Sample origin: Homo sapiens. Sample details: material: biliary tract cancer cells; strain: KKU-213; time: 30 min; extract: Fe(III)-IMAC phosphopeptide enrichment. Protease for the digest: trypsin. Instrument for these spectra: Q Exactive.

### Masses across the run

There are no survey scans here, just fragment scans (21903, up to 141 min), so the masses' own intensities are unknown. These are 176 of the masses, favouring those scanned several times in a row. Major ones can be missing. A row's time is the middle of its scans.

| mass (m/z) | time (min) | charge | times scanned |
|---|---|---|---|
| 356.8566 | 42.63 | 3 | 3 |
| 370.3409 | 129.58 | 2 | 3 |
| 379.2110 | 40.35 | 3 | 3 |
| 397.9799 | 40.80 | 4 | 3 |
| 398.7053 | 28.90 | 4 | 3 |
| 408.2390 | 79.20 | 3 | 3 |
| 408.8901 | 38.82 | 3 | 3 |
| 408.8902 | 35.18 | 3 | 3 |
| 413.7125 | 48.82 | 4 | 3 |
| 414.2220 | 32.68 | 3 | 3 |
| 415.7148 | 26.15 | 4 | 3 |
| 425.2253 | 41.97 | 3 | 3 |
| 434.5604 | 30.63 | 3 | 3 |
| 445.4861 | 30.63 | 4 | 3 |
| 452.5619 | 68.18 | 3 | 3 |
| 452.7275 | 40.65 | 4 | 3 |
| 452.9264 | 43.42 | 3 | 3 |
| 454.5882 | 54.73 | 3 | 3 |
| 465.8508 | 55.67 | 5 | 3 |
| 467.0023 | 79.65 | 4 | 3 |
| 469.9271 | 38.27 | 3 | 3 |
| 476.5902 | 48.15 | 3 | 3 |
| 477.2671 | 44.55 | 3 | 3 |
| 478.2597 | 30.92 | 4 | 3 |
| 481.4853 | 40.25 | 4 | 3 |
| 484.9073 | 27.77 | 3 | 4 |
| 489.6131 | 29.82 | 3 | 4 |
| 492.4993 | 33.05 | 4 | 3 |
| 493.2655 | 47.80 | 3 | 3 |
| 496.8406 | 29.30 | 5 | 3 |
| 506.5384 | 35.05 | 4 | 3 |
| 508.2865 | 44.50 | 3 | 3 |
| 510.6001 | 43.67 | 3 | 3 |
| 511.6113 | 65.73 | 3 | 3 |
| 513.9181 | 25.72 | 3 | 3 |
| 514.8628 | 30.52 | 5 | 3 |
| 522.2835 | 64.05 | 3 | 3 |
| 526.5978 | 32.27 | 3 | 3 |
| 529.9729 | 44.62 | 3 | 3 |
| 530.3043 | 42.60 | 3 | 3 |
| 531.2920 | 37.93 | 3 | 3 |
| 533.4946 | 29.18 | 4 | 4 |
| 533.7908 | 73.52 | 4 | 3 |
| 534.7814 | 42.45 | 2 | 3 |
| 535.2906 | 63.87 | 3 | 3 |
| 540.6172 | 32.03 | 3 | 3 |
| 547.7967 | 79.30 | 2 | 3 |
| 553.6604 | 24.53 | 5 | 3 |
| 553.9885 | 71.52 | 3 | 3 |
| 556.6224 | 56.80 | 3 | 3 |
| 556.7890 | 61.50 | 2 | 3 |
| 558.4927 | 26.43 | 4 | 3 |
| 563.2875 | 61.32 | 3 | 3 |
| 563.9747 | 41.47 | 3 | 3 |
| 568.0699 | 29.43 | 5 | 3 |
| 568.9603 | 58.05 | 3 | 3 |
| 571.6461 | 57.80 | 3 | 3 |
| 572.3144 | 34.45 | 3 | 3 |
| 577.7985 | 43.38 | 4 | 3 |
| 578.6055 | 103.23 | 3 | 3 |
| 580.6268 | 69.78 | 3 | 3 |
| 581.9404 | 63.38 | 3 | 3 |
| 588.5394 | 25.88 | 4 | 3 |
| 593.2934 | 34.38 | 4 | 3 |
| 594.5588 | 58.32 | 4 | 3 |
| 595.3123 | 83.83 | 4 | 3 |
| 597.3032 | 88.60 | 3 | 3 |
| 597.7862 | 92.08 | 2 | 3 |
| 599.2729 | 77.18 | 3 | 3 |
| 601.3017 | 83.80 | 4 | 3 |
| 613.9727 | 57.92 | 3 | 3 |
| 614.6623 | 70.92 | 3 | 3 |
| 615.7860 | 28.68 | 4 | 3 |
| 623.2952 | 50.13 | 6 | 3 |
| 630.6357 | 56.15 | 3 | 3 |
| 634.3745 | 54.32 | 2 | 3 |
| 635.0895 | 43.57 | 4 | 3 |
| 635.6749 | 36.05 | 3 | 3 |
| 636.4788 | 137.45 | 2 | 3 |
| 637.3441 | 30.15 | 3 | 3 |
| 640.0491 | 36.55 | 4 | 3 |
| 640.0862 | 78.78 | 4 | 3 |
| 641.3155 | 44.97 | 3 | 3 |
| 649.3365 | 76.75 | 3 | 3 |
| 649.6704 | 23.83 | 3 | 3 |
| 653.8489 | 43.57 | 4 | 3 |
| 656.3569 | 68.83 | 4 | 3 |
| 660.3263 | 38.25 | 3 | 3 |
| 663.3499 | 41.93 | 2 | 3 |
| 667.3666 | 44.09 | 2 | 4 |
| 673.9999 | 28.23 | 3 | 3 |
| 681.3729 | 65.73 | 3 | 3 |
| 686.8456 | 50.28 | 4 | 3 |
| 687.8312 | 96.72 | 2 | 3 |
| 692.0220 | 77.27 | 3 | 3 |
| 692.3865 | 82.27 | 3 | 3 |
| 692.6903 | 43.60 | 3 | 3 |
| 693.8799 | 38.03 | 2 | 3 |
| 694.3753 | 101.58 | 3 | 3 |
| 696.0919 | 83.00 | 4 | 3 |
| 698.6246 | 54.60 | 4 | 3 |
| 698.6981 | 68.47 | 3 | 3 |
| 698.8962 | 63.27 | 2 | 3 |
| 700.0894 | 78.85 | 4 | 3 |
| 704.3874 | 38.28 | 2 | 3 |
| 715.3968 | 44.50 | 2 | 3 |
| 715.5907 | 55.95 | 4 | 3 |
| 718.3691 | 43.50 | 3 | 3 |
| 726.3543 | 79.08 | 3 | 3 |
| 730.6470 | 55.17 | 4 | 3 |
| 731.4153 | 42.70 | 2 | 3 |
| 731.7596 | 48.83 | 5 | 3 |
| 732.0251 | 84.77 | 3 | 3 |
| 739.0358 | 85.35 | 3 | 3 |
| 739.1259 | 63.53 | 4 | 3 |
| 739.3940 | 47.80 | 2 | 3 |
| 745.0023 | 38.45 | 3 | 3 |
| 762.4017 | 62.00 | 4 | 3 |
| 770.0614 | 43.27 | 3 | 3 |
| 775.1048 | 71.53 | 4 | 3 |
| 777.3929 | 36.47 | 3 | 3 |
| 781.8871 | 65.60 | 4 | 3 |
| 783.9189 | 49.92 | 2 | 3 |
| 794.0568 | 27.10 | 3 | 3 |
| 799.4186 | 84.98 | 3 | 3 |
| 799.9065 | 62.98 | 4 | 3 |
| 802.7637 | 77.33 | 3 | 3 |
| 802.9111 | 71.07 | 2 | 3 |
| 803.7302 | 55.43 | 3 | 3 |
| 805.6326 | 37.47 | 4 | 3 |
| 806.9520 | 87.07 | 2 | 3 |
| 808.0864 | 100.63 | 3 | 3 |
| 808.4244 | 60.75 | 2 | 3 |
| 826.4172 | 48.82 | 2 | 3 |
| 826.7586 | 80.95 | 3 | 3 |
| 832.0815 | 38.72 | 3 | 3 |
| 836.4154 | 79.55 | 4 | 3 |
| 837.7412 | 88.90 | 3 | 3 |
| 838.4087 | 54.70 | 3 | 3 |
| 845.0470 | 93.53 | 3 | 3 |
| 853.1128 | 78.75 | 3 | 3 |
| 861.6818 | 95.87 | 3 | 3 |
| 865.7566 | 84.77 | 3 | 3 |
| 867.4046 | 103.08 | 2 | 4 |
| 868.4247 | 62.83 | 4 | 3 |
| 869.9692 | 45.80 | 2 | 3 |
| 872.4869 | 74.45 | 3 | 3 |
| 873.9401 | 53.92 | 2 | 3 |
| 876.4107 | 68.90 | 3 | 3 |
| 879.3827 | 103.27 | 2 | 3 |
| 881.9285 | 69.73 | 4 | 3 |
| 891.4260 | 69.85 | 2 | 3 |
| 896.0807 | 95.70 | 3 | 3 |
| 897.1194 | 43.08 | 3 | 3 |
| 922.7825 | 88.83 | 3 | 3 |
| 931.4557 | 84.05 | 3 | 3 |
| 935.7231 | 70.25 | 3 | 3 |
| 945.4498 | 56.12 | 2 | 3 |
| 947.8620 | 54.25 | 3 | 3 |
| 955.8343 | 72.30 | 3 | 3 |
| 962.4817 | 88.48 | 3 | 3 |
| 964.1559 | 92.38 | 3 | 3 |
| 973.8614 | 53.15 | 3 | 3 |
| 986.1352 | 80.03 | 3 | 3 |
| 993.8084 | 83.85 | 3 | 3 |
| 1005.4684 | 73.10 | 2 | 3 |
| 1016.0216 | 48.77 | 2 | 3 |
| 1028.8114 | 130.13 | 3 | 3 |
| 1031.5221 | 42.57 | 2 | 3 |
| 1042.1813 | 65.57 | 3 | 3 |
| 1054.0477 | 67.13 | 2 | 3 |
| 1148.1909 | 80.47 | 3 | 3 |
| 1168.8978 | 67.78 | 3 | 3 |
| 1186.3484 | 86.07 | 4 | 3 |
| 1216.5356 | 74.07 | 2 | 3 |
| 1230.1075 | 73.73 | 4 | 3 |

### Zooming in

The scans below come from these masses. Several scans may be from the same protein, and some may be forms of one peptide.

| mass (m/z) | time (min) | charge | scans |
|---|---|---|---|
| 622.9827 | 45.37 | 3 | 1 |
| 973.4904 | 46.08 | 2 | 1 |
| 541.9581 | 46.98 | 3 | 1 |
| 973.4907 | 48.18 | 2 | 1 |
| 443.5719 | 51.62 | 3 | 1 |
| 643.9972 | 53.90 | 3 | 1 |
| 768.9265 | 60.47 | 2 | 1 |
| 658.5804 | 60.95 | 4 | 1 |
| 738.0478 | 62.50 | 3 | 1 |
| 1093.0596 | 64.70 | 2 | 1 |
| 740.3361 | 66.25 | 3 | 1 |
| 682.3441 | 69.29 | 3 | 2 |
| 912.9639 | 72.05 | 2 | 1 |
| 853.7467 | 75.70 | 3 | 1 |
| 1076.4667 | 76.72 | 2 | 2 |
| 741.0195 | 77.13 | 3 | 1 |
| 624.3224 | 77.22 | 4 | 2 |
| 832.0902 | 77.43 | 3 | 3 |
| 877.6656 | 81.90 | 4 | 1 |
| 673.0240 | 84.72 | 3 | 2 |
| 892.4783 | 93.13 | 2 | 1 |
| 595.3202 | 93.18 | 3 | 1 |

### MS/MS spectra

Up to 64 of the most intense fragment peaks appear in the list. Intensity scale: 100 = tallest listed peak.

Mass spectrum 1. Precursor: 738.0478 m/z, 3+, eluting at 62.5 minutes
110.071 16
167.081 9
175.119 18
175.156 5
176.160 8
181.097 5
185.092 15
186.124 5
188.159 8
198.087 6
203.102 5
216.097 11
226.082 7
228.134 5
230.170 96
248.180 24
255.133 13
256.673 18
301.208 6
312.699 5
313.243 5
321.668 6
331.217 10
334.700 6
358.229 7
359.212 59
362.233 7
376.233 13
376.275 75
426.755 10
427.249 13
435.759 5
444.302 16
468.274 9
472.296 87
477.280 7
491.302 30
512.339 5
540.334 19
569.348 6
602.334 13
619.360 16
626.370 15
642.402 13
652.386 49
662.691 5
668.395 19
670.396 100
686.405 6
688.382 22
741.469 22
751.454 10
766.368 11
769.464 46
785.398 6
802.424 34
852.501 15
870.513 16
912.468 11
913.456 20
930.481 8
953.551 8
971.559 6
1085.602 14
Proposed sequence: [TMT6plex]-ELPTVTTNVQNS[Phospho]QDK[TMT6plex] (very high, 99%)
Source protein: RAD51-associated protein 1 (RAD51AP1, Q96B01)
Annotated peaks: y1+ (376.275) | y2+ (491.302) | y3+ (619.360) | b1+ (359.212) | b2+ (472.296) | b3+ (569.348) | b4+ (670.396) | b5+ (769.464) | b6+ (870.513) | b7+ (971.559) | b8+ (1085.602) | y3-NH3+ (602.334) | y4-H3PO4+ (688.382) | y5-H3PO4+ (802.424) | y6-H3PO4+ (930.481) | b4-H2O+ (652.386) | b5-H2O+ (751.454) | b6-H2O+ (852.501) | b7-H2O+ (953.551) | a1+ (331.217) | a2+ (444.302) | a4+ (642.402) | a5+ (741.469) | int(TT-H2O) (185.092) | int(TN-H2O) (198.087) | int(TT) (203.102) | int(TN) (216.097) | int(VQ) (228.134) | cleaved tag (230.170)

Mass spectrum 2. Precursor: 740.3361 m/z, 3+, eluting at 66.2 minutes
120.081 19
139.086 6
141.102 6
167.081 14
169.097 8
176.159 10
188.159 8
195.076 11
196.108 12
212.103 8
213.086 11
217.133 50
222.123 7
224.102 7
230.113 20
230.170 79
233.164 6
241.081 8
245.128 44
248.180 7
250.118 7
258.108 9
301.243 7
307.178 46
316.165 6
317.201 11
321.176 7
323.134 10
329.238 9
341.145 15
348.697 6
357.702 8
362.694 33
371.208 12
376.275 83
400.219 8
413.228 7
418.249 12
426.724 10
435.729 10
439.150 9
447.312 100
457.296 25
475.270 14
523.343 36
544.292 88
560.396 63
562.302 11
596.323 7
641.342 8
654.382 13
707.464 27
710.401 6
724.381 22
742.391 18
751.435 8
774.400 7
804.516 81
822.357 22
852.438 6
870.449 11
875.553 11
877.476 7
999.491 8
Proposed sequence: [TMT6plex]-VQM[Oxidation]TS[Phospho]PSSTGS[Phospho]PMFK[TMT6plex] (low, 50%) / [TMT6plex]-VQM[Oxidation]T[Phospho]SPSSTGS[Phospho]PMFK[TMT6plex] (very low, 15%) / [TMT6plex]-VQM[Oxidation]TS[Phospho]PSS[Phospho]TGSPMFK[TMT6plex] (very low, 5%) / [TMT6plex]-VQM[Oxidation]TS[Phospho]PSST[Phospho]GSPMFK[TMT6plex] (very low, 5%)
Source protein: Nuclear pore complex protein Nup153 (NUP153, P49790), if the peptide is right
Annotated peaks under the best match: y1+ (376.275) | y2+ (523.343) | y3+ (654.382) | y4+ (751.435) | b1+ (329.238) | b2+ (457.296) | y6-H3PO4+ (877.476) | b5-H3PO4+ (774.400) | a1+ (301.243) | imm F (120.081) | cleaved tag (230.170)

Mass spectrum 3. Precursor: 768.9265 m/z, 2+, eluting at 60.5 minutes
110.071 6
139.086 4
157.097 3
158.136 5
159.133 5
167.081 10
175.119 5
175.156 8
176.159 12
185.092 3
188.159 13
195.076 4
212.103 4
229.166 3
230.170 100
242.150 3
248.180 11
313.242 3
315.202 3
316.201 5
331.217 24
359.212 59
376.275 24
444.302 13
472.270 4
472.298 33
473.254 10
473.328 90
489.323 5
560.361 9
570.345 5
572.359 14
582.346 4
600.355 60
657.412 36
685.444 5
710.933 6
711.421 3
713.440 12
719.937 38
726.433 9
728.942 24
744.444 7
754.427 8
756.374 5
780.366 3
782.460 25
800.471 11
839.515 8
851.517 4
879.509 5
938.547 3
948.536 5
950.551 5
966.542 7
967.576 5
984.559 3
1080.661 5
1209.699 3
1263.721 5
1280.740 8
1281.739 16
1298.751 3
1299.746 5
Proposed sequence: [TMT6plex]-EIQIS[Phospho]PSPK[TMT6plex] (very high, 99%)
Source protein: F-BAR and double SH3 domains protein 2 (FCHSD2, O94868)
Annotated peaks: y1+ (376.275) | y2+ (473.328) | y3+ (560.361) | y4+ (657.412) | b1+ (359.212) | b2+ (472.298) | b3+ (600.355) | b4+ (713.440) | y5-H3PO4+ (726.433) | y6-H3PO4+ (839.515) | y7-H3PO4+ (967.576) | y8-H3PO4+ (1080.661) | b3-H2O+ (582.346) | b5-H3PO4+ (782.460) | b6-H3PO4+ (879.509) | b7-H3PO4+ (966.542) | a1+ (331.217) | a2+ (444.302) | a3+ (572.359) | a4+ (685.444) | precursor-H3PO4++ (719.937) | int(PS-CO) (157.097) | int(PS-H2O) (167.081) | int(PS) (185.092) | int(IQ) (242.150) | cleaved tag (230.170)

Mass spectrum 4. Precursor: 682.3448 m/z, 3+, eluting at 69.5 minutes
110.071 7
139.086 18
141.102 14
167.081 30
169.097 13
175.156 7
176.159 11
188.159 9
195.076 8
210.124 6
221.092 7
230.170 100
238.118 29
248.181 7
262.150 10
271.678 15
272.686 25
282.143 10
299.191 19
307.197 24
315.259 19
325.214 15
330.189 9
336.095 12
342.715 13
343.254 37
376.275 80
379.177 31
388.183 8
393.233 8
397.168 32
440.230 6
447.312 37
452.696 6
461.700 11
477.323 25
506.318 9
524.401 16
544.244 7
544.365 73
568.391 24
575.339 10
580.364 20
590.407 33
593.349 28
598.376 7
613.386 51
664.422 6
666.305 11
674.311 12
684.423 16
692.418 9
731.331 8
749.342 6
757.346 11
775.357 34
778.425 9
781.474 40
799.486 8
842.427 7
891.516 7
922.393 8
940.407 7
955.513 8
Proposed sequence: [TMT6plex]-S[Phospho]PPTTM[Oxidation]LLPAS[Phospho]PAK[TMT6plex] (very high, 99%)
Source protein: HMG domain-containing protein 4 (HMGXB4, Q9UGU5)
Annotated peaks: y1+ (376.275) | y2+ (447.312) | y3+ (544.365) | y3++ (272.686) | y6++ (440.230) | b1+ (397.168) | b6+ (940.407) | y4-H3PO4+ (613.386) | y4-H3PO4++ (307.197) | y5-H3PO4+ (684.423) | y5-H3PO4++ (342.715) | y6-H3PO4+ (781.474) | b4-H2O+ (674.311) | b5-H2O+ (775.357) | b6-H3PO4+ (842.427) | b6-H2O+ (922.393) | b7-H3PO4+ (955.513) | int(PAS[Phospho]) (336.095) | int(PPTTM[Oxidation]) (544.244) | cleaved tag (230.170)

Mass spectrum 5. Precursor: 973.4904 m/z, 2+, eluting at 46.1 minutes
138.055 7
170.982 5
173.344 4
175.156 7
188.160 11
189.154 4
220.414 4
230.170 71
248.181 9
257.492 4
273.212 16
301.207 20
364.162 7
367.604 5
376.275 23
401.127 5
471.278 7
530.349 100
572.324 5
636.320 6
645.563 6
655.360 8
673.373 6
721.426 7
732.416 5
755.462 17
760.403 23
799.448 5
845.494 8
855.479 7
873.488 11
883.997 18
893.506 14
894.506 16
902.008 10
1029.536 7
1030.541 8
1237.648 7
Proposed sequence: [TMT6plex]-AM[Oxidation]STTSISS[Phospho]PQPGK[TMT6plex] (low, 45%) / [TMT6plex]-AM[Oxidation]STT[Phospho]SISSPQPGK[TMT6plex] (very low, 20%) / [TMT6plex]-AM[Oxidation]STTS[Phospho]ISSPQPGK[TMT6plex] (very low, 10%) / [TMT6plex]-AM[Oxidation]STTSIS[Phospho]SPQPGK[TMT6plex] (very low, 5%)
Source protein: Drebrin-like protein (DBNL, Q9UJU6)
Annotated peaks under the best match: y1+ (376.275) | y3+ (530.349) | y5+ (755.462) | b1+ (301.207) | b4+ (636.320) | b3-CH4SO+ (471.278) | b4-CH4SO+ (572.324) | b5-CH4SO+ (673.373) | b6-CH4SO+ (760.403) | b7-CH4SO+ (873.488) | a1+ (273.212) | cleaved tag (230.170)

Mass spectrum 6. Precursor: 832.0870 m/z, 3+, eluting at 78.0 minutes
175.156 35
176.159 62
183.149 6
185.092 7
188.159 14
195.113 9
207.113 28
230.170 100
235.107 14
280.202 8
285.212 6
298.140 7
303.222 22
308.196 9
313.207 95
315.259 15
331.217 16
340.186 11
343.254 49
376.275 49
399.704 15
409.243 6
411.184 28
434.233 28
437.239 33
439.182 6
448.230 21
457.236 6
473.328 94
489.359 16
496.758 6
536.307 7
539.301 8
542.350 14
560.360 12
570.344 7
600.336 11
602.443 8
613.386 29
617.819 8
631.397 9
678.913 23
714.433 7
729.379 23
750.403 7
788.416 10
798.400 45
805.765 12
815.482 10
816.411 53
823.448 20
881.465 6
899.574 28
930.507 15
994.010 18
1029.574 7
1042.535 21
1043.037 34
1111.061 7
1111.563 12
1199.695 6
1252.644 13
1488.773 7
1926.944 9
Proposed sequence: [TMT6plex]-T[Phospho]PPEDC[Carbamidomethyl]EGPFRPAEILK[TMT6plex] (very high, 99%)
Source protein: Nuclear pore complex protein Nup153 (NUP153, P49790)
Annotated peaks: y1+ (376.275) | y2+ (489.359) | y3+ (602.443) | y6+ (899.574) | y10++ (678.913) | y12++ (823.448) | y15++ (994.010) | y16++ (1042.535) | b1+ (411.184) | cleaved tag (230.170) | y16++ M+1 (1043.037)

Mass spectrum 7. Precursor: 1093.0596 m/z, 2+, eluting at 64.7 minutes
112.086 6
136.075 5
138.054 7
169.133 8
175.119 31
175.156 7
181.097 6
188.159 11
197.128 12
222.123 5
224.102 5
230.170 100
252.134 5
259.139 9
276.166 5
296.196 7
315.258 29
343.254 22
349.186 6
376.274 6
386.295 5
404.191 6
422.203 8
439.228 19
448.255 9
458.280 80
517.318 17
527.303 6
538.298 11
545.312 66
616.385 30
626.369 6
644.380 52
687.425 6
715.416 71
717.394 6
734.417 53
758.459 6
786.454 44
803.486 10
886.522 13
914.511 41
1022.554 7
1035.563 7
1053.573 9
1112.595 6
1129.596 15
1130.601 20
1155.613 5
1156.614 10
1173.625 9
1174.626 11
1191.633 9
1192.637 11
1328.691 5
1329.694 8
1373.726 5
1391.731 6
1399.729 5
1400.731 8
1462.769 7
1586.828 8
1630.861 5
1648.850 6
Proposed sequence: [TMT6plex]-IDSVAAQPTATS[Phospho]PVVYTR (moderate, 80%) / [TMT6plex]-IDSVAAQPTAT[Phospho]SPVVYTR (very low, 10%) / [TMT6plex]-IDSVAAQPT[Phospho]ATSPVVYTR (very low, 5%)
Source protein: Nuclear pore complex protein Nup153 (NUP153, P49790)
Annotated peaks under the best match: y1+ (175.119) | y2+ (276.166) | y3+ (439.228) | y4+ (538.298) | y6+ (734.417) | b1+ (343.254) | b2+ (458.280) | b3+ (545.312) | b4+ (644.380) | b5+ (715.416) | b6+ (786.454) | b7+ (914.511) | y2-NH3+ (259.139) | y3-NH3+ (422.203) | y6-NH3+ (717.394) | y11-H3PO4+ (1173.625) | b3-H2O+ (527.303) | b4-H2O+ (626.369) | a1+ (315.258) | a3+ (517.318) | a4+ (616.385) | a5+ (687.425) | a6+ (758.459) | a7+ (886.522) | int(PV-CO) (169.133) | int(PV) (197.128) | int(PVV) (296.196) | imm R-NH3 (112.086) | imm Y (136.075) | cleaved tag (230.170) | y11-H3PO4+ M+1 (1174.626)

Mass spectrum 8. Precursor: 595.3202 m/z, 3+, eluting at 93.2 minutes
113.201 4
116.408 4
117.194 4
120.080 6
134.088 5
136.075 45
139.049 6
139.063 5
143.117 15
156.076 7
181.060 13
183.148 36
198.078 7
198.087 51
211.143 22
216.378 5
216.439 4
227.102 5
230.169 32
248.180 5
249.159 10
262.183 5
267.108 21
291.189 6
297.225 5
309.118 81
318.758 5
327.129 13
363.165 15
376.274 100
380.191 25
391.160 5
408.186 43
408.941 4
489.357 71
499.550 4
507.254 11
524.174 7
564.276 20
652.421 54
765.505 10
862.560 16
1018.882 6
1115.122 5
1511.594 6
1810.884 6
Proposed sequence: [Acetyl]-SS[Phospho]QVVGIEPLYIK[TMT6plex] (moderate, 80%) / [Acetyl]-S[Phospho]SQVVGIEPLYIK[TMT6plex] (very low, 20%)
Source protein: Steroid hormone receptor ERR1 (ESRRA, P11474)
Annotated peaks under the best match: y1+ (376.274) | y2+ (489.357) | y3+ (652.421) | y4+ (765.505) | y5+ (862.560) | b4+ (524.174) | b3-H3PO4+ (327.129) | imm Y (136.075) | cleaved tag (230.169)

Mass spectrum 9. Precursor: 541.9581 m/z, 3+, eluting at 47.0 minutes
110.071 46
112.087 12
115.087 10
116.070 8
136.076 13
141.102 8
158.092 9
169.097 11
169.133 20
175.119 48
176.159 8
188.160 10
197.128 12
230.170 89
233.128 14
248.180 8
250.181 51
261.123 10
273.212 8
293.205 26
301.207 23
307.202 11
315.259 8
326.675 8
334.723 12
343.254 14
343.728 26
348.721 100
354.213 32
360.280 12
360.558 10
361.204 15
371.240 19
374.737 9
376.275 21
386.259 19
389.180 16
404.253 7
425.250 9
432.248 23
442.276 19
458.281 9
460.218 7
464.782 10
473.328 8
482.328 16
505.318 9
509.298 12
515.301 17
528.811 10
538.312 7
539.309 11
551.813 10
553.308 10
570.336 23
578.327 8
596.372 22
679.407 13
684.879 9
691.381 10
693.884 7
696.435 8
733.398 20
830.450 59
Proposed sequence: [TMT6plex]-LRNT[Phospho]PYQAPVR (very high, 99%)
Source protein: Nuclear pore complex protein Nup153 (NUP153, P49790)
Annotated peaks: y1+ (175.119) | y3+ (371.240) | y4+ (442.276) | y5+ (570.336) | y6+ (733.398) | y7+ (830.450) | b1+ (343.254) | b2++ (250.181) | b3++ (307.202) | y1-NH3+ (158.092) | y3-NH3+ (354.213) | y4-NH3+ (425.250) | y5-NH3+ (553.308) | b2-NH3+ (482.328) | b3-NH3+ (596.372) | b4-H3PO4+ (696.435) | b4-H3PO4++ (348.721) | b8-H3PO4++ (578.327) | a1+ (315.259) | precursor-H3PO4+++ (509.298) | int(AP-CO) (141.102) | int(AP) (169.097) | int(PV-CO) (169.133) | int(PV) (197.128) | int(PY-CO) (233.128) | int(PY) (261.123) | int(PYQ) (389.180) | int(PYQA) (460.218) | imm R-NH3 (112.087) | imm Y (136.076) | cleaved tag (230.170)

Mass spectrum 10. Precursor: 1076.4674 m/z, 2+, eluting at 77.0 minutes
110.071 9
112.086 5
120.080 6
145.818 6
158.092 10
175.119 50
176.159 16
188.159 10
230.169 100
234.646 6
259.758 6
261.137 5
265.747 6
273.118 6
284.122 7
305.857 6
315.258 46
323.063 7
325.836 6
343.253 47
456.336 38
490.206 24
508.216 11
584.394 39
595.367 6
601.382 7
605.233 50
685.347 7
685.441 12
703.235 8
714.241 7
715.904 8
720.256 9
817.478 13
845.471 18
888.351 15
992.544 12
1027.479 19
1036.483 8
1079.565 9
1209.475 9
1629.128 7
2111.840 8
Proposed sequence: [TMT6plex]-LLQTC[Carbamidomethyl]FSSPADDS[Phospho]MDR (very high, 99%)
Source protein: Hsp70-binding protein 1 (HSPBP1, Q9NZL4)
Annotated peaks: y1+ (175.119) | b1+ (343.253) | b2+ (456.336) | b3+ (584.394) | b4+ (685.441) | b5+ (845.471) | b6+ (992.544) | b7+ (1079.565) | y1-NH3+ (158.092) | y2-NH3+ (273.118) | y4-H3PO4+ (490.206) | y5-H3PO4+ (605.233) | y6-H3PO4+ (720.256) | y8-H3PO4+ (888.351) | y11-H3PO4+ (1209.475) | a1+ (315.258) | a5+ (817.478) | precursor-H3PO4++ (1027.479) | int(PAD) (284.122) | imm R-NH3 (112.086) | imm F (120.080) | cleaved tag (230.169)

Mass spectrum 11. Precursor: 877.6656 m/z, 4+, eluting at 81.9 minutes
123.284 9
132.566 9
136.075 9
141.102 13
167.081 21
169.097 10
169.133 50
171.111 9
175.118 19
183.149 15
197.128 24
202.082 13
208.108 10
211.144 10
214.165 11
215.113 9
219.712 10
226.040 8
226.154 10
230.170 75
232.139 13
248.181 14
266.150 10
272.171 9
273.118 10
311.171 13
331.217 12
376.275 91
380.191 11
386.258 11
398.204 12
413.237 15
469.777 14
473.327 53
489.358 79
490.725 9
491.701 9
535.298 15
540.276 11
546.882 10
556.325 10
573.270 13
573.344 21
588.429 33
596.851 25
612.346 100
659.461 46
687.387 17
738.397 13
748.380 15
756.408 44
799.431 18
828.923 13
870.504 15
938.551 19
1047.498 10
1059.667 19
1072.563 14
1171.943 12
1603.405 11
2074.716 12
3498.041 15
Proposed sequence: no confident match

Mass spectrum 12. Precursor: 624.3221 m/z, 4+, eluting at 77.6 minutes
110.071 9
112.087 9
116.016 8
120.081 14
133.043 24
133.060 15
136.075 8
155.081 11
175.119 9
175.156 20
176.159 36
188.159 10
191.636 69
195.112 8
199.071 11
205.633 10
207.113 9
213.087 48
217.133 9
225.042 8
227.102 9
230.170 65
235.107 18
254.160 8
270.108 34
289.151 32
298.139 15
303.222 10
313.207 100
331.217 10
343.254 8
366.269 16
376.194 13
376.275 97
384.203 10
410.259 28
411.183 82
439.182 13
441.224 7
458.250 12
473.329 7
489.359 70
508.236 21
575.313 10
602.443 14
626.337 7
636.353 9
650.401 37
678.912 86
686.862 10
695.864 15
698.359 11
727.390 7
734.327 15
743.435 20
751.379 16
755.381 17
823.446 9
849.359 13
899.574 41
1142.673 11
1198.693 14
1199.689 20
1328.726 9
The same neutral mass as scan 6, at another charge and at about the same time. Recurring here: scan 6's b1+, y1+, y2+, y3+, y6+, y10++ and y12++.
Proposed sequence: [TMT6plex]-T[Phospho]PPEDC[Carbamidomethyl]EGPFRPAEILK[TMT6plex] (high, 90%)
Source protein: Nuclear pore complex protein Nup153 (NUP153, P49790)
Annotated peaks: y1+ (376.275) | y2+ (489.359) | y3+ (602.443) | y6+ (899.574) | y9++ (650.401) | y10++ (678.912) | y11++ (743.435) | y12++ (823.446) | b1+ (411.183) | b2+ (508.236) | b4+ (734.327) | b5+ (849.359) | b2-H3PO4+ (410.259) | b4-H3PO4+ (636.353) | b5-H3PO4+ (751.379) | int(GP) (155.081) | int(PP) (195.112) | int(PE) (227.102) | int(RP) (254.160) | int(PAE) (298.139) | int(PPED) (439.182) | int(GPFR) (458.250) | int(PFRPAE) (698.359) | imm R-NH3 (112.087) | imm F (120.081) | imm C(cam) (133.043) | cleaved tag (230.170)

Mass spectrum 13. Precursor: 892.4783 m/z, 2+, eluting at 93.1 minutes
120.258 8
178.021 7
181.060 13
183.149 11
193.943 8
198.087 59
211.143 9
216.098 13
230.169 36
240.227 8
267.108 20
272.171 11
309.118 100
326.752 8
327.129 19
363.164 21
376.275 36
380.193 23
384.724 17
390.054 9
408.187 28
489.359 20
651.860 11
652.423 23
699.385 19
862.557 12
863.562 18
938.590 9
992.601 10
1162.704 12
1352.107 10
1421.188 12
Proposed sequence: [Acetyl]-S[Phospho]SQVVGIEPLYIK[TMT6plex] (low, 55%) / [Acetyl]-SS[Phospho]QVVGIEPLYIK[TMT6plex] (very low, 35%)
Source protein: Steroid hormone receptor ERR1 (ESRRA, P11474)
Annotated peaks under the best match: y1+ (376.275) | y2+ (489.359) | y3+ (652.423) | y5+ (862.557) | b3-H3PO4+ (327.129) | cleaved tag (230.169)

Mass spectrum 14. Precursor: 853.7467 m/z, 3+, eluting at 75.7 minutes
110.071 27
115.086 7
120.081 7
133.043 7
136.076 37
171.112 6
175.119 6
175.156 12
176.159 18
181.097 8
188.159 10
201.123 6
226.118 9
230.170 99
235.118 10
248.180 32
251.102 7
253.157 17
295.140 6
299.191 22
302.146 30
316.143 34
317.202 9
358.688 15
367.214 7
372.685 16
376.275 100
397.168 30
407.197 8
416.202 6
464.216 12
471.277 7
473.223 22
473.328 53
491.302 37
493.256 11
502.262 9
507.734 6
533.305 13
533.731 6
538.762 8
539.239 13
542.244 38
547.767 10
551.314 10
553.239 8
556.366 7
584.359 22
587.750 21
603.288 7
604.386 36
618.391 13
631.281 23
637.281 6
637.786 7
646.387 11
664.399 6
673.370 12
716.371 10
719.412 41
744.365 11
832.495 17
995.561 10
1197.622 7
Proposed sequence: [TMT6plex]-S[Phospho]PHISNC[Carbamidomethyl]SVASDYLDLDK[TMT6plex] (very high, 99%)
Source protein: RAD51-associated protein 1 (RAD51AP1, Q96B01)
Annotated peaks: y1+ (376.275) | y2+ (491.302) | y3+ (604.386) | y4+ (719.412) | y5+ (832.495) | y6+ (995.561) | y8+ (1197.622) | b1+ (397.168) | b3+ (631.281) | b3++ (316.143) | b4+ (744.365) | b4++ (372.685) | b5++ (416.202) | b6++ (473.223) | b7++ (553.239) | b3-H3PO4+ (533.305) | b4-H3PO4+ (646.387) | b5-H3PO4++ (367.214) | b5-H2O++ (407.197) | b6-H2O++ (464.216) | b8-H3PO4++ (547.767) | b8-H2O++ (587.750) | b9-H2O++ (637.281) | a3+ (603.288) | a4+ (716.371) | int(VA) (171.112) | int(IS) (201.123) | int(PH) (235.118) | imm H (110.071) | imm C(cam) (133.043) | imm Y (136.076) | cleaved tag (230.170) | b9-H2O++ M+1 (637.786)

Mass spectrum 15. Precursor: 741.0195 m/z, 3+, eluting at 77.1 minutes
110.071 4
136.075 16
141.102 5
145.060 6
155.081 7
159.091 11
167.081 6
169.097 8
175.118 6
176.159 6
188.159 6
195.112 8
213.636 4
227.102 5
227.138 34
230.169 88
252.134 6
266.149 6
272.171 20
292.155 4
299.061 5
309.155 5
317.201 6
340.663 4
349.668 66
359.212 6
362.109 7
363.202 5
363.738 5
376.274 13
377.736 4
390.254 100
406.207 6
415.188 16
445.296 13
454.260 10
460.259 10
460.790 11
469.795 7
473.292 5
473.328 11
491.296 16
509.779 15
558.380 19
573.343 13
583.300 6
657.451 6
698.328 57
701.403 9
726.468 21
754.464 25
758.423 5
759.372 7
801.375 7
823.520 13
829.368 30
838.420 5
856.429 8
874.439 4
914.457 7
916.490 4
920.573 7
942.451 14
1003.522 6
Proposed sequence: [TMT6plex]-SHEDMLYPPS[Phospho]VLS[Phospho]K[TMT6plex] (moderate, 65%) / [TMT6plex]-SHEDMLY[Phospho]PPSVLS[Phospho]K[TMT6plex] (very low, 35%)
Source protein: Centrosomal protein of 95 kDa (CEP95, Q96GE4)
Annotated peaks under the best match: y1+ (376.274) | b1+ (317.201) | b2+ (454.260) | b3+ (583.300) | b3++ (292.155) | b4+ (698.328) | b4++ (349.668) | b5+ (829.368) | b5++ (415.188) | b6+ (942.451) | y2-H3PO4+ (445.296) | y3-H3PO4+ (558.380) | y4-H3PO4+ (657.451) | y7-H3PO4++ (509.779) | b4-H2O++ (340.663) | a5+ (801.375) | a6+ (914.457) | int(PPS[Phospho]) (362.109) | imm H (110.071) | imm Y (136.075) | cleaved tag (230.169)

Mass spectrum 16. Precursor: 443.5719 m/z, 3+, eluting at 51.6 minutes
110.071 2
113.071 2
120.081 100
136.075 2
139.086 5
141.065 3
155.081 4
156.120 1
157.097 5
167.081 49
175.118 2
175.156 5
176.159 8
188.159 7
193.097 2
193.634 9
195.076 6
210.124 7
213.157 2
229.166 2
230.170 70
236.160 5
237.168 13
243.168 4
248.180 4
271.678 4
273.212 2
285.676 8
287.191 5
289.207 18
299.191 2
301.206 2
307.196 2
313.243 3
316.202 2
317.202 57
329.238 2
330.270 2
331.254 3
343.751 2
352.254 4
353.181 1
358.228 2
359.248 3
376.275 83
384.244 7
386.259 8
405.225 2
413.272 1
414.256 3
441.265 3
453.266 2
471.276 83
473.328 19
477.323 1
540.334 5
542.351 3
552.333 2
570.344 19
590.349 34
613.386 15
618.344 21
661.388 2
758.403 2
Proposed sequence: [TMT6plex]-SPGFAS[Phospho]PK[TMT6plex] (very high, 99%)
Source protein: Nuclear pore complex protein Nup153 (NUP153, P49790)
Annotated peaks: y1+ (376.275) | y2+ (473.328) | y2++ (237.168) | b1+ (317.202) | b2+ (414.256) | b3+ (471.276) | b4+ (618.344) | y1-NH3+ (359.248) | y3-H3PO4+ (542.351) | y3-H3PO4++ (271.678) | y4-H3PO4+ (613.386) | y4-H3PO4++ (307.196) | b3-H2O+ (453.266) | b6-H3PO4+ (758.403) | a1+ (289.207) | a2+ (386.259) | a4+ (590.349) | int(PG) (155.081) | imm F (120.081) | cleaved tag (230.170)

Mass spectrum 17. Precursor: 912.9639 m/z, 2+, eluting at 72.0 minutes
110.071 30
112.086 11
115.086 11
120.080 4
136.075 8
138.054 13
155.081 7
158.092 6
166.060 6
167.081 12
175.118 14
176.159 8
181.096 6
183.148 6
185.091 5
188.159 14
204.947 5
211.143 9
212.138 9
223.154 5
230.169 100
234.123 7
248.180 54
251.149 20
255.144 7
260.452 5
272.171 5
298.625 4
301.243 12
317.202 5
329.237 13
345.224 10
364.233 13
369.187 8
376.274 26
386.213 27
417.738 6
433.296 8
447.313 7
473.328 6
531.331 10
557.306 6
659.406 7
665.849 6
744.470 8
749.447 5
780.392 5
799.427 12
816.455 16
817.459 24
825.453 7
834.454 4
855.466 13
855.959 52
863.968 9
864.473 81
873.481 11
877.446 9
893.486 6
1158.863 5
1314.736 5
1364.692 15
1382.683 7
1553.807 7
Proposed sequence: [TMT6plex]-VSFRDPLVS[Phospho]EGGPR (moderate, 75%) / [TMT6plex]-VS[Phospho]FRDPLVSEGGPR (very low, 10%)
Source protein: Prickle planar cell polarity protein 3 (PRICKLE3, O43900)
Annotated peaks under the best match: y1+ (175.118) | y2+ (272.171) | y4+ (386.213) | b1+ (329.237) | y1-NH3+ (158.092) | y2-NH3+ (255.144) | y4-NH3+ (369.187) | y9-H3PO4+ (893.486) | b5-H2O+ (816.455) | a1+ (301.243) | precursor-H3PO4++ (863.968) | imm R-NH3 (112.086) | imm F (120.080) | cleaved tag (230.169)

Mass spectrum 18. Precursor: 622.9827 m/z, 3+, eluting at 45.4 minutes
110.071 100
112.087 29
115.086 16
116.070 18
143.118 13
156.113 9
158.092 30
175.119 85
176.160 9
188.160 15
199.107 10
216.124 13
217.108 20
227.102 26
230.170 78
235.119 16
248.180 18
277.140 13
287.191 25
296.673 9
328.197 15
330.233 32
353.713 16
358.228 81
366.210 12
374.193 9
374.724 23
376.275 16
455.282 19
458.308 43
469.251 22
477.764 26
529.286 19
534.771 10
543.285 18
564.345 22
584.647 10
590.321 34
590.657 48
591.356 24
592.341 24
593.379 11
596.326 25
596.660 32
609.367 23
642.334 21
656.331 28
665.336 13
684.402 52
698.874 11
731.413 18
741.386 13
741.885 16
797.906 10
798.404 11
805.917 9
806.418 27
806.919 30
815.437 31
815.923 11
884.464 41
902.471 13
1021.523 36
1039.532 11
Proposed sequence: [TMT6plex]-GAPHRHS[Phospho]MPELGLR (very high, 99%)
Source protein: Prickle planar cell polarity protein 3 (PRICKLE3, O43900)
Annotated peaks: y1+ (175.119) | y4+ (458.308) | y6+ (684.402) | y7+ (815.437) | b1+ (287.191) | b2+ (358.228) | b3+ (455.282) | b4+ (592.341) | b4++ (296.673) | b5++ (374.724) | y1-NH3+ (158.092) | y3-NH3+ (328.197) | y8-H3PO4+ (884.464) | y9-H3PO4+ (1021.523) | y13-H3PO4++ (741.885) | b5-NH3+ (731.413) | b5-NH3++ (366.210) | b7-H3PO4++ (477.764) | b8-H3PO4++ (543.285) | b10-H3PO4++ (656.331) | b12-H3PO4++ (741.386) | a2+ (330.233) | a4+ (564.345) | precursor-H3PO4+++ (590.321) | int(PE-CO) (199.107) | int(PE) (227.102) | int(PH) (235.119) | imm H (110.071) | imm R-NH3 (112.087) | cleaved tag (230.170) | precursor-H3PO4+++ M+1 (590.657)

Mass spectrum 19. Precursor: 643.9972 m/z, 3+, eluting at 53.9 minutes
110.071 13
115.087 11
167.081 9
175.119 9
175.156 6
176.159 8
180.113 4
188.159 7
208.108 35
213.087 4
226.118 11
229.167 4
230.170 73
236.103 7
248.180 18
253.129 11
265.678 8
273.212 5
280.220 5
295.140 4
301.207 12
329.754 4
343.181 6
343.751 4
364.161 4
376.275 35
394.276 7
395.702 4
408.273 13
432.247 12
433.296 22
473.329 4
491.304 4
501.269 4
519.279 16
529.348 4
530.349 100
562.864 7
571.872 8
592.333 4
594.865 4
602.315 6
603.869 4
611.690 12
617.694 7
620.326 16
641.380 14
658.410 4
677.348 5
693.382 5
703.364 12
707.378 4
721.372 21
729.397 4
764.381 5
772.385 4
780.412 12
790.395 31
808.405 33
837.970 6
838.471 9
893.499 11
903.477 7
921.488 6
Proposed sequence: [TMT6plex]-AMSTTSISS[Phospho]PQPGK[TMT6plex] (moderate, 80%) / [TMT6plex]-AMSTTSIS[Phospho]SPQPGK[TMT6plex] (very low, 20%)
Source protein: Drebrin-like protein (DBNL, Q9UJU6)
Annotated peaks under the best match: y1+ (376.275) | y2+ (433.296) | y3+ (530.349) | y3++ (265.678) | y4+ (658.410) | b1+ (301.207) | b2+ (432.247) | b3+ (519.279) | b4+ (620.326) | b5+ (721.372) | b6+ (808.405) | b7+ (921.488) | y4-NH3+ (641.380) | b3-H2O+ (501.269) | b4-H2O+ (602.315) | b5-H2O+ (703.364) | b6-H2O+ (790.395) | b7-H2O+ (903.477) | a1+ (273.212) | a4+ (592.333) | a5+ (693.382) | a6+ (780.412) | a7+ (893.499) | int(PQ) (226.118) | cleaved tag (230.170)

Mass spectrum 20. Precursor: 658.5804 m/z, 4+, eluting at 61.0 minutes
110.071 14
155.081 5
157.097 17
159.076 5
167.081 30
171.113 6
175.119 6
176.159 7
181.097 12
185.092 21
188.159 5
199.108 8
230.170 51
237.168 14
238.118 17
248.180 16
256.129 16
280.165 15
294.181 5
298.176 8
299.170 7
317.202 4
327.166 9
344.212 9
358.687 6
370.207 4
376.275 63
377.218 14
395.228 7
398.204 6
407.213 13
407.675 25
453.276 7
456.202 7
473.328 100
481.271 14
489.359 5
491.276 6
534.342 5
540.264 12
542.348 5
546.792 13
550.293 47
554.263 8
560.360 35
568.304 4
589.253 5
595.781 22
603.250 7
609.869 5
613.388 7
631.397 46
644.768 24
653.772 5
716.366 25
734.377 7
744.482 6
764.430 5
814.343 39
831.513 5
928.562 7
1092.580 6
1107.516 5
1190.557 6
Proposed sequence: [TMT6plex]-NHS[Phospho]PS[Phospho]PPVTPTGAAPSLASPK[TMT6plex] (very high, 99%)
Source protein: NHS-like protein 1 (NHSL1, Q5SYE7)
Annotated peaks: y1+ (376.275) | y2+ (473.328) | y2++ (237.168) | y3+ (560.360) | y4+ (631.397) | y5+ (744.482) | y6+ (831.513) | y7+ (928.562) | b1+ (344.212) | b2+ (481.271) | b8++ (603.250) | b9++ (653.772) | y3-H2O+ (542.348) | y4-H2O+ (613.388) | b3-H3PO4+ (550.293) | b5-H3PO4+ (814.343) | b5-H3PO4++ (407.675) | b6-H3PO4++ (456.202) | b8-H3PO4+ (1107.516) | b8-H3PO4++ (554.263) | b9-H2O++ (644.768) | a2+ (453.276) | int(PS-CO) (157.097) | int(TG) (159.076) | int(PS-H2O) (167.081) | int(TP-CO) (171.113) | int(TP-H2O) (181.097) | int(PS) (185.092) | int(TP) (199.108) | int(PTG-H2O) (238.118) | int(PTG) (256.129) | int(PVT-H2O) (280.165) | int(PPV) (294.181) | int(PVT) (298.176) | int(PTGA) (327.166) | int(PPVT) (395.228) | int(PTGAA) (398.204) | imm H (110.071) | cleaved tag (230.170)

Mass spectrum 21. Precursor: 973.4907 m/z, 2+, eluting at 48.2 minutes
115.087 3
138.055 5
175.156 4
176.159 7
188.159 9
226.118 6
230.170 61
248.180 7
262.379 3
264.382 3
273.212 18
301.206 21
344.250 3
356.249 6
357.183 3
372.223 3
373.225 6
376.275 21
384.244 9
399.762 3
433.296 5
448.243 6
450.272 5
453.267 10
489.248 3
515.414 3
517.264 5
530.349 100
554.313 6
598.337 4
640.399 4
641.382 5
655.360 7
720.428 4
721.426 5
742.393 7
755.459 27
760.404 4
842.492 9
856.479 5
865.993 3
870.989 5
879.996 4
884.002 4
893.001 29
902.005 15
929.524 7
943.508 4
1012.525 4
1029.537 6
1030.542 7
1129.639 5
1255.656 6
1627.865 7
Proposed sequence: [TMT6plex]-AM[Oxidation]S[Phospho]TTSISSPQPGK[TMT6plex] (moderate, 80%) / [TMT6plex]-AM[Oxidation]STT[Phospho]SISSPQPGK[TMT6plex] (very low, 10%) / [TMT6plex]-AM[Oxidation]ST[Phospho]TSISSPQPGK[TMT6plex] (very low, 10%)
Source protein: Drebrin-like protein (DBNL, Q9UJU6)
Annotated peaks under the best match: y1+ (376.275) | y2+ (433.296) | y3+ (530.349) | y5+ (755.459) | y6+ (842.492) | y7+ (929.524) | y9+ (1129.639) | b1+ (301.206) | b2+ (448.243) | y4-H2O+ (640.399) | y4-NH3+ (641.382) | b2-CH4SO+ (384.244) | b3-H3PO4+ (517.264) | a1+ (273.212) | int(PQ) (226.118) | cleaved tag (230.170)

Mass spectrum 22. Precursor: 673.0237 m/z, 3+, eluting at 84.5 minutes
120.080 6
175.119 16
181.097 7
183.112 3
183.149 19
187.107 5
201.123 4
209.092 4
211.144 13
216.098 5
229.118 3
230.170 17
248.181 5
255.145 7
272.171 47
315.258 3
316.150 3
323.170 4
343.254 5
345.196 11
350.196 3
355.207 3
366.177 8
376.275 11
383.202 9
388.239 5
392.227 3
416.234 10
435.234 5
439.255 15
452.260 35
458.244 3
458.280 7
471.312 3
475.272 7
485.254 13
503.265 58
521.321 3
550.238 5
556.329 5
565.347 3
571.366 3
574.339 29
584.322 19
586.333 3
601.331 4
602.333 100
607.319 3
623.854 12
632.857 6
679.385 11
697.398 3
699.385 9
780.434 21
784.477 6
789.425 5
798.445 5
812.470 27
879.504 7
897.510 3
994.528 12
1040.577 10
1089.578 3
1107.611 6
Proposed sequence: [TMT6plex]-DASVPLIDVTNLPT[Phospho]PR (very high, 99%)
Source protein: Exocyst complex component 4 (EXOC4, Q96A65)
Annotated peaks: y1+ (175.119) | y2+ (272.171) | y4+ (550.238) | b1+ (345.196) | b2+ (416.234) | b3+ (503.265) | b4+ (602.333) | b5+ (699.385) | b6+ (812.470) | b8+ (1040.577) | y2-NH3+ (255.145) | y3-H3PO4+ (355.207) | y4-H3PO4+ (452.260) | y5-H3PO4+ (565.347) | y6-H3PO4+ (679.385) | y7-H3PO4+ (780.434) | y8-H3PO4+ (879.504) | y9-H3PO4+ (994.528) | y10-H3PO4+ (1107.611) | b3-H2O+ (485.254) | b4-H2O+ (584.322) | a2+ (388.239) | a3+ (475.272) | a4+ (574.339) | a6+ (784.477) | int(VT-H2O) (183.112) | int(PL-CO) (183.149) | int(SV) (187.107) | int(VT) (201.123) | int(PL) (211.144) | int(TN) (216.098) | int(ID) (229.118) | int(DVT) (316.150) | int(PLID) (439.255) | cleaved tag (230.170)

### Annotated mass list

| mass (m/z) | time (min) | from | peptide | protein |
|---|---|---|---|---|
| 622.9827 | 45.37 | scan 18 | [TMT6plex]-GAPHRHS[Phospho]MPELGLR | PRICKLE3 |
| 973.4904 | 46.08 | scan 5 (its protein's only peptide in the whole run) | [TMT6plex]-AM[Oxidation]STTSISS[Phospho]PQPGK[TMT6plex] (site uncertain) | DBNL (rests on one peptide) |
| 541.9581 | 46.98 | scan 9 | [TMT6plex]-LRNT[Phospho]PYQAPVR | NUP153 |
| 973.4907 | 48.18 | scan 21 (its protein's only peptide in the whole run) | [TMT6plex]-AM[Oxidation]S[Phospho]TTSISSPQPGK[TMT6plex] (site uncertain) | DBNL (rests on one peptide) |
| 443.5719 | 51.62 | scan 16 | [TMT6plex]-SPGFAS[Phospho]PK[TMT6plex] | NUP153 |
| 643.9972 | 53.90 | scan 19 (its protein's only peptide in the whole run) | [TMT6plex]-AMSTTSISS[Phospho]PQPGK[TMT6plex] (site uncertain) | DBNL (rests on one peptide) |
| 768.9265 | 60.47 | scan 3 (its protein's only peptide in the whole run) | [TMT6plex]-EIQIS[Phospho]PSPK[TMT6plex] | FCHSD2 (rests on one peptide) |
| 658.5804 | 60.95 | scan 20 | [TMT6plex]-NHS[Phospho]PS[Phospho]PPVTPTGAAPSLASPK[TMT6plex] | NHSL1 |
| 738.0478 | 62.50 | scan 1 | [TMT6plex]-ELPTVTTNVQNS[Phospho]QDK[TMT6plex] | RAD51AP1 |
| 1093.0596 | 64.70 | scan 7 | [TMT6plex]-IDSVAAQPTATS[Phospho]PVVYTR (site uncertain) | NUP153 |
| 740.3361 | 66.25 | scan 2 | [TMT6plex]-VQM[Oxidation]TS[Phospho]PSSTGS[Phospho]PMFK[TMT6plex] (uncertain) | NUP153, if the peptide is right |
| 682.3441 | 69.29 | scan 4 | [TMT6plex]-S[Phospho]PPTTM[Oxidation]LLPAS[Phospho]PAK[TMT6plex] | HMGXB4 |
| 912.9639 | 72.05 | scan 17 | [TMT6plex]-VSFRDPLVS[Phospho]EGGPR (site uncertain) | PRICKLE3 |
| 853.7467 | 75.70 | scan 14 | [TMT6plex]-S[Phospho]PHISNC[Carbamidomethyl]SVASDYLDLDK[TMT6plex] | RAD51AP1 |
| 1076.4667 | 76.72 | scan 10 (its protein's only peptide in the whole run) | [TMT6plex]-LLQTC[Carbamidomethyl]FSSPADDS[Phospho]MDR | HSPBP1 (rests on one peptide) |
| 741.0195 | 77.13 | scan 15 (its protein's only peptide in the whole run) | [TMT6plex]-SHEDMLYPPS[Phospho]VLS[Phospho]K[TMT6plex] (site uncertain) | CEP95 (rests on one peptide) |
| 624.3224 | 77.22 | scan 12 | [TMT6plex]-T[Phospho]PPEDC[Carbamidomethyl]EGPFRPAEILK[TMT6plex] | NUP153 |
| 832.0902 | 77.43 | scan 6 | [TMT6plex]-T[Phospho]PPEDC[Carbamidomethyl]EGPFRPAEILK[TMT6plex] | NUP153 |
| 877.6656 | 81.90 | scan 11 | unknown | - |
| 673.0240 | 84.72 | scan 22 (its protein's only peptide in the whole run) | [TMT6plex]-DASVPLIDVTNLPT[Phospho]PR | EXOC4 (rests on one peptide) |
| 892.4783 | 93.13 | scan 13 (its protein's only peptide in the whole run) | [Acetyl]-S[Phospho]SQVVGIEPLYIK[TMT6plex] (site uncertain) | ESRRA (rests on one peptide) |
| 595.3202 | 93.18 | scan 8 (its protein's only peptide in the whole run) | [Acetyl]-SS[Phospho]QVVGIEPLYIK[TMT6plex] (site uncertain) | ESRRA (rests on one peptide) |

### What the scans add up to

- Scans 1 and 14: 2 peptides of RAD51-associated protein 1 (RAD51AP1, Q96B01). These scans cover residues 109-123 and 139-156 of its 352 residues.
- Scans 6, 7, 9, 12 and 16: 4 peptides of Nuclear pore complex protein Nup153 (NUP153, P49790). These scans cover residues 278-288, 588-604 and 614-639 of its 1475 residues. Scan 2 may belong here too.
- Scans 17 and 18: 2 peptides of Prickle planar cell polarity protein 3 (PRICKLE3, O43900). These scans cover residues 431-444 and 474-487 of its 615 residues.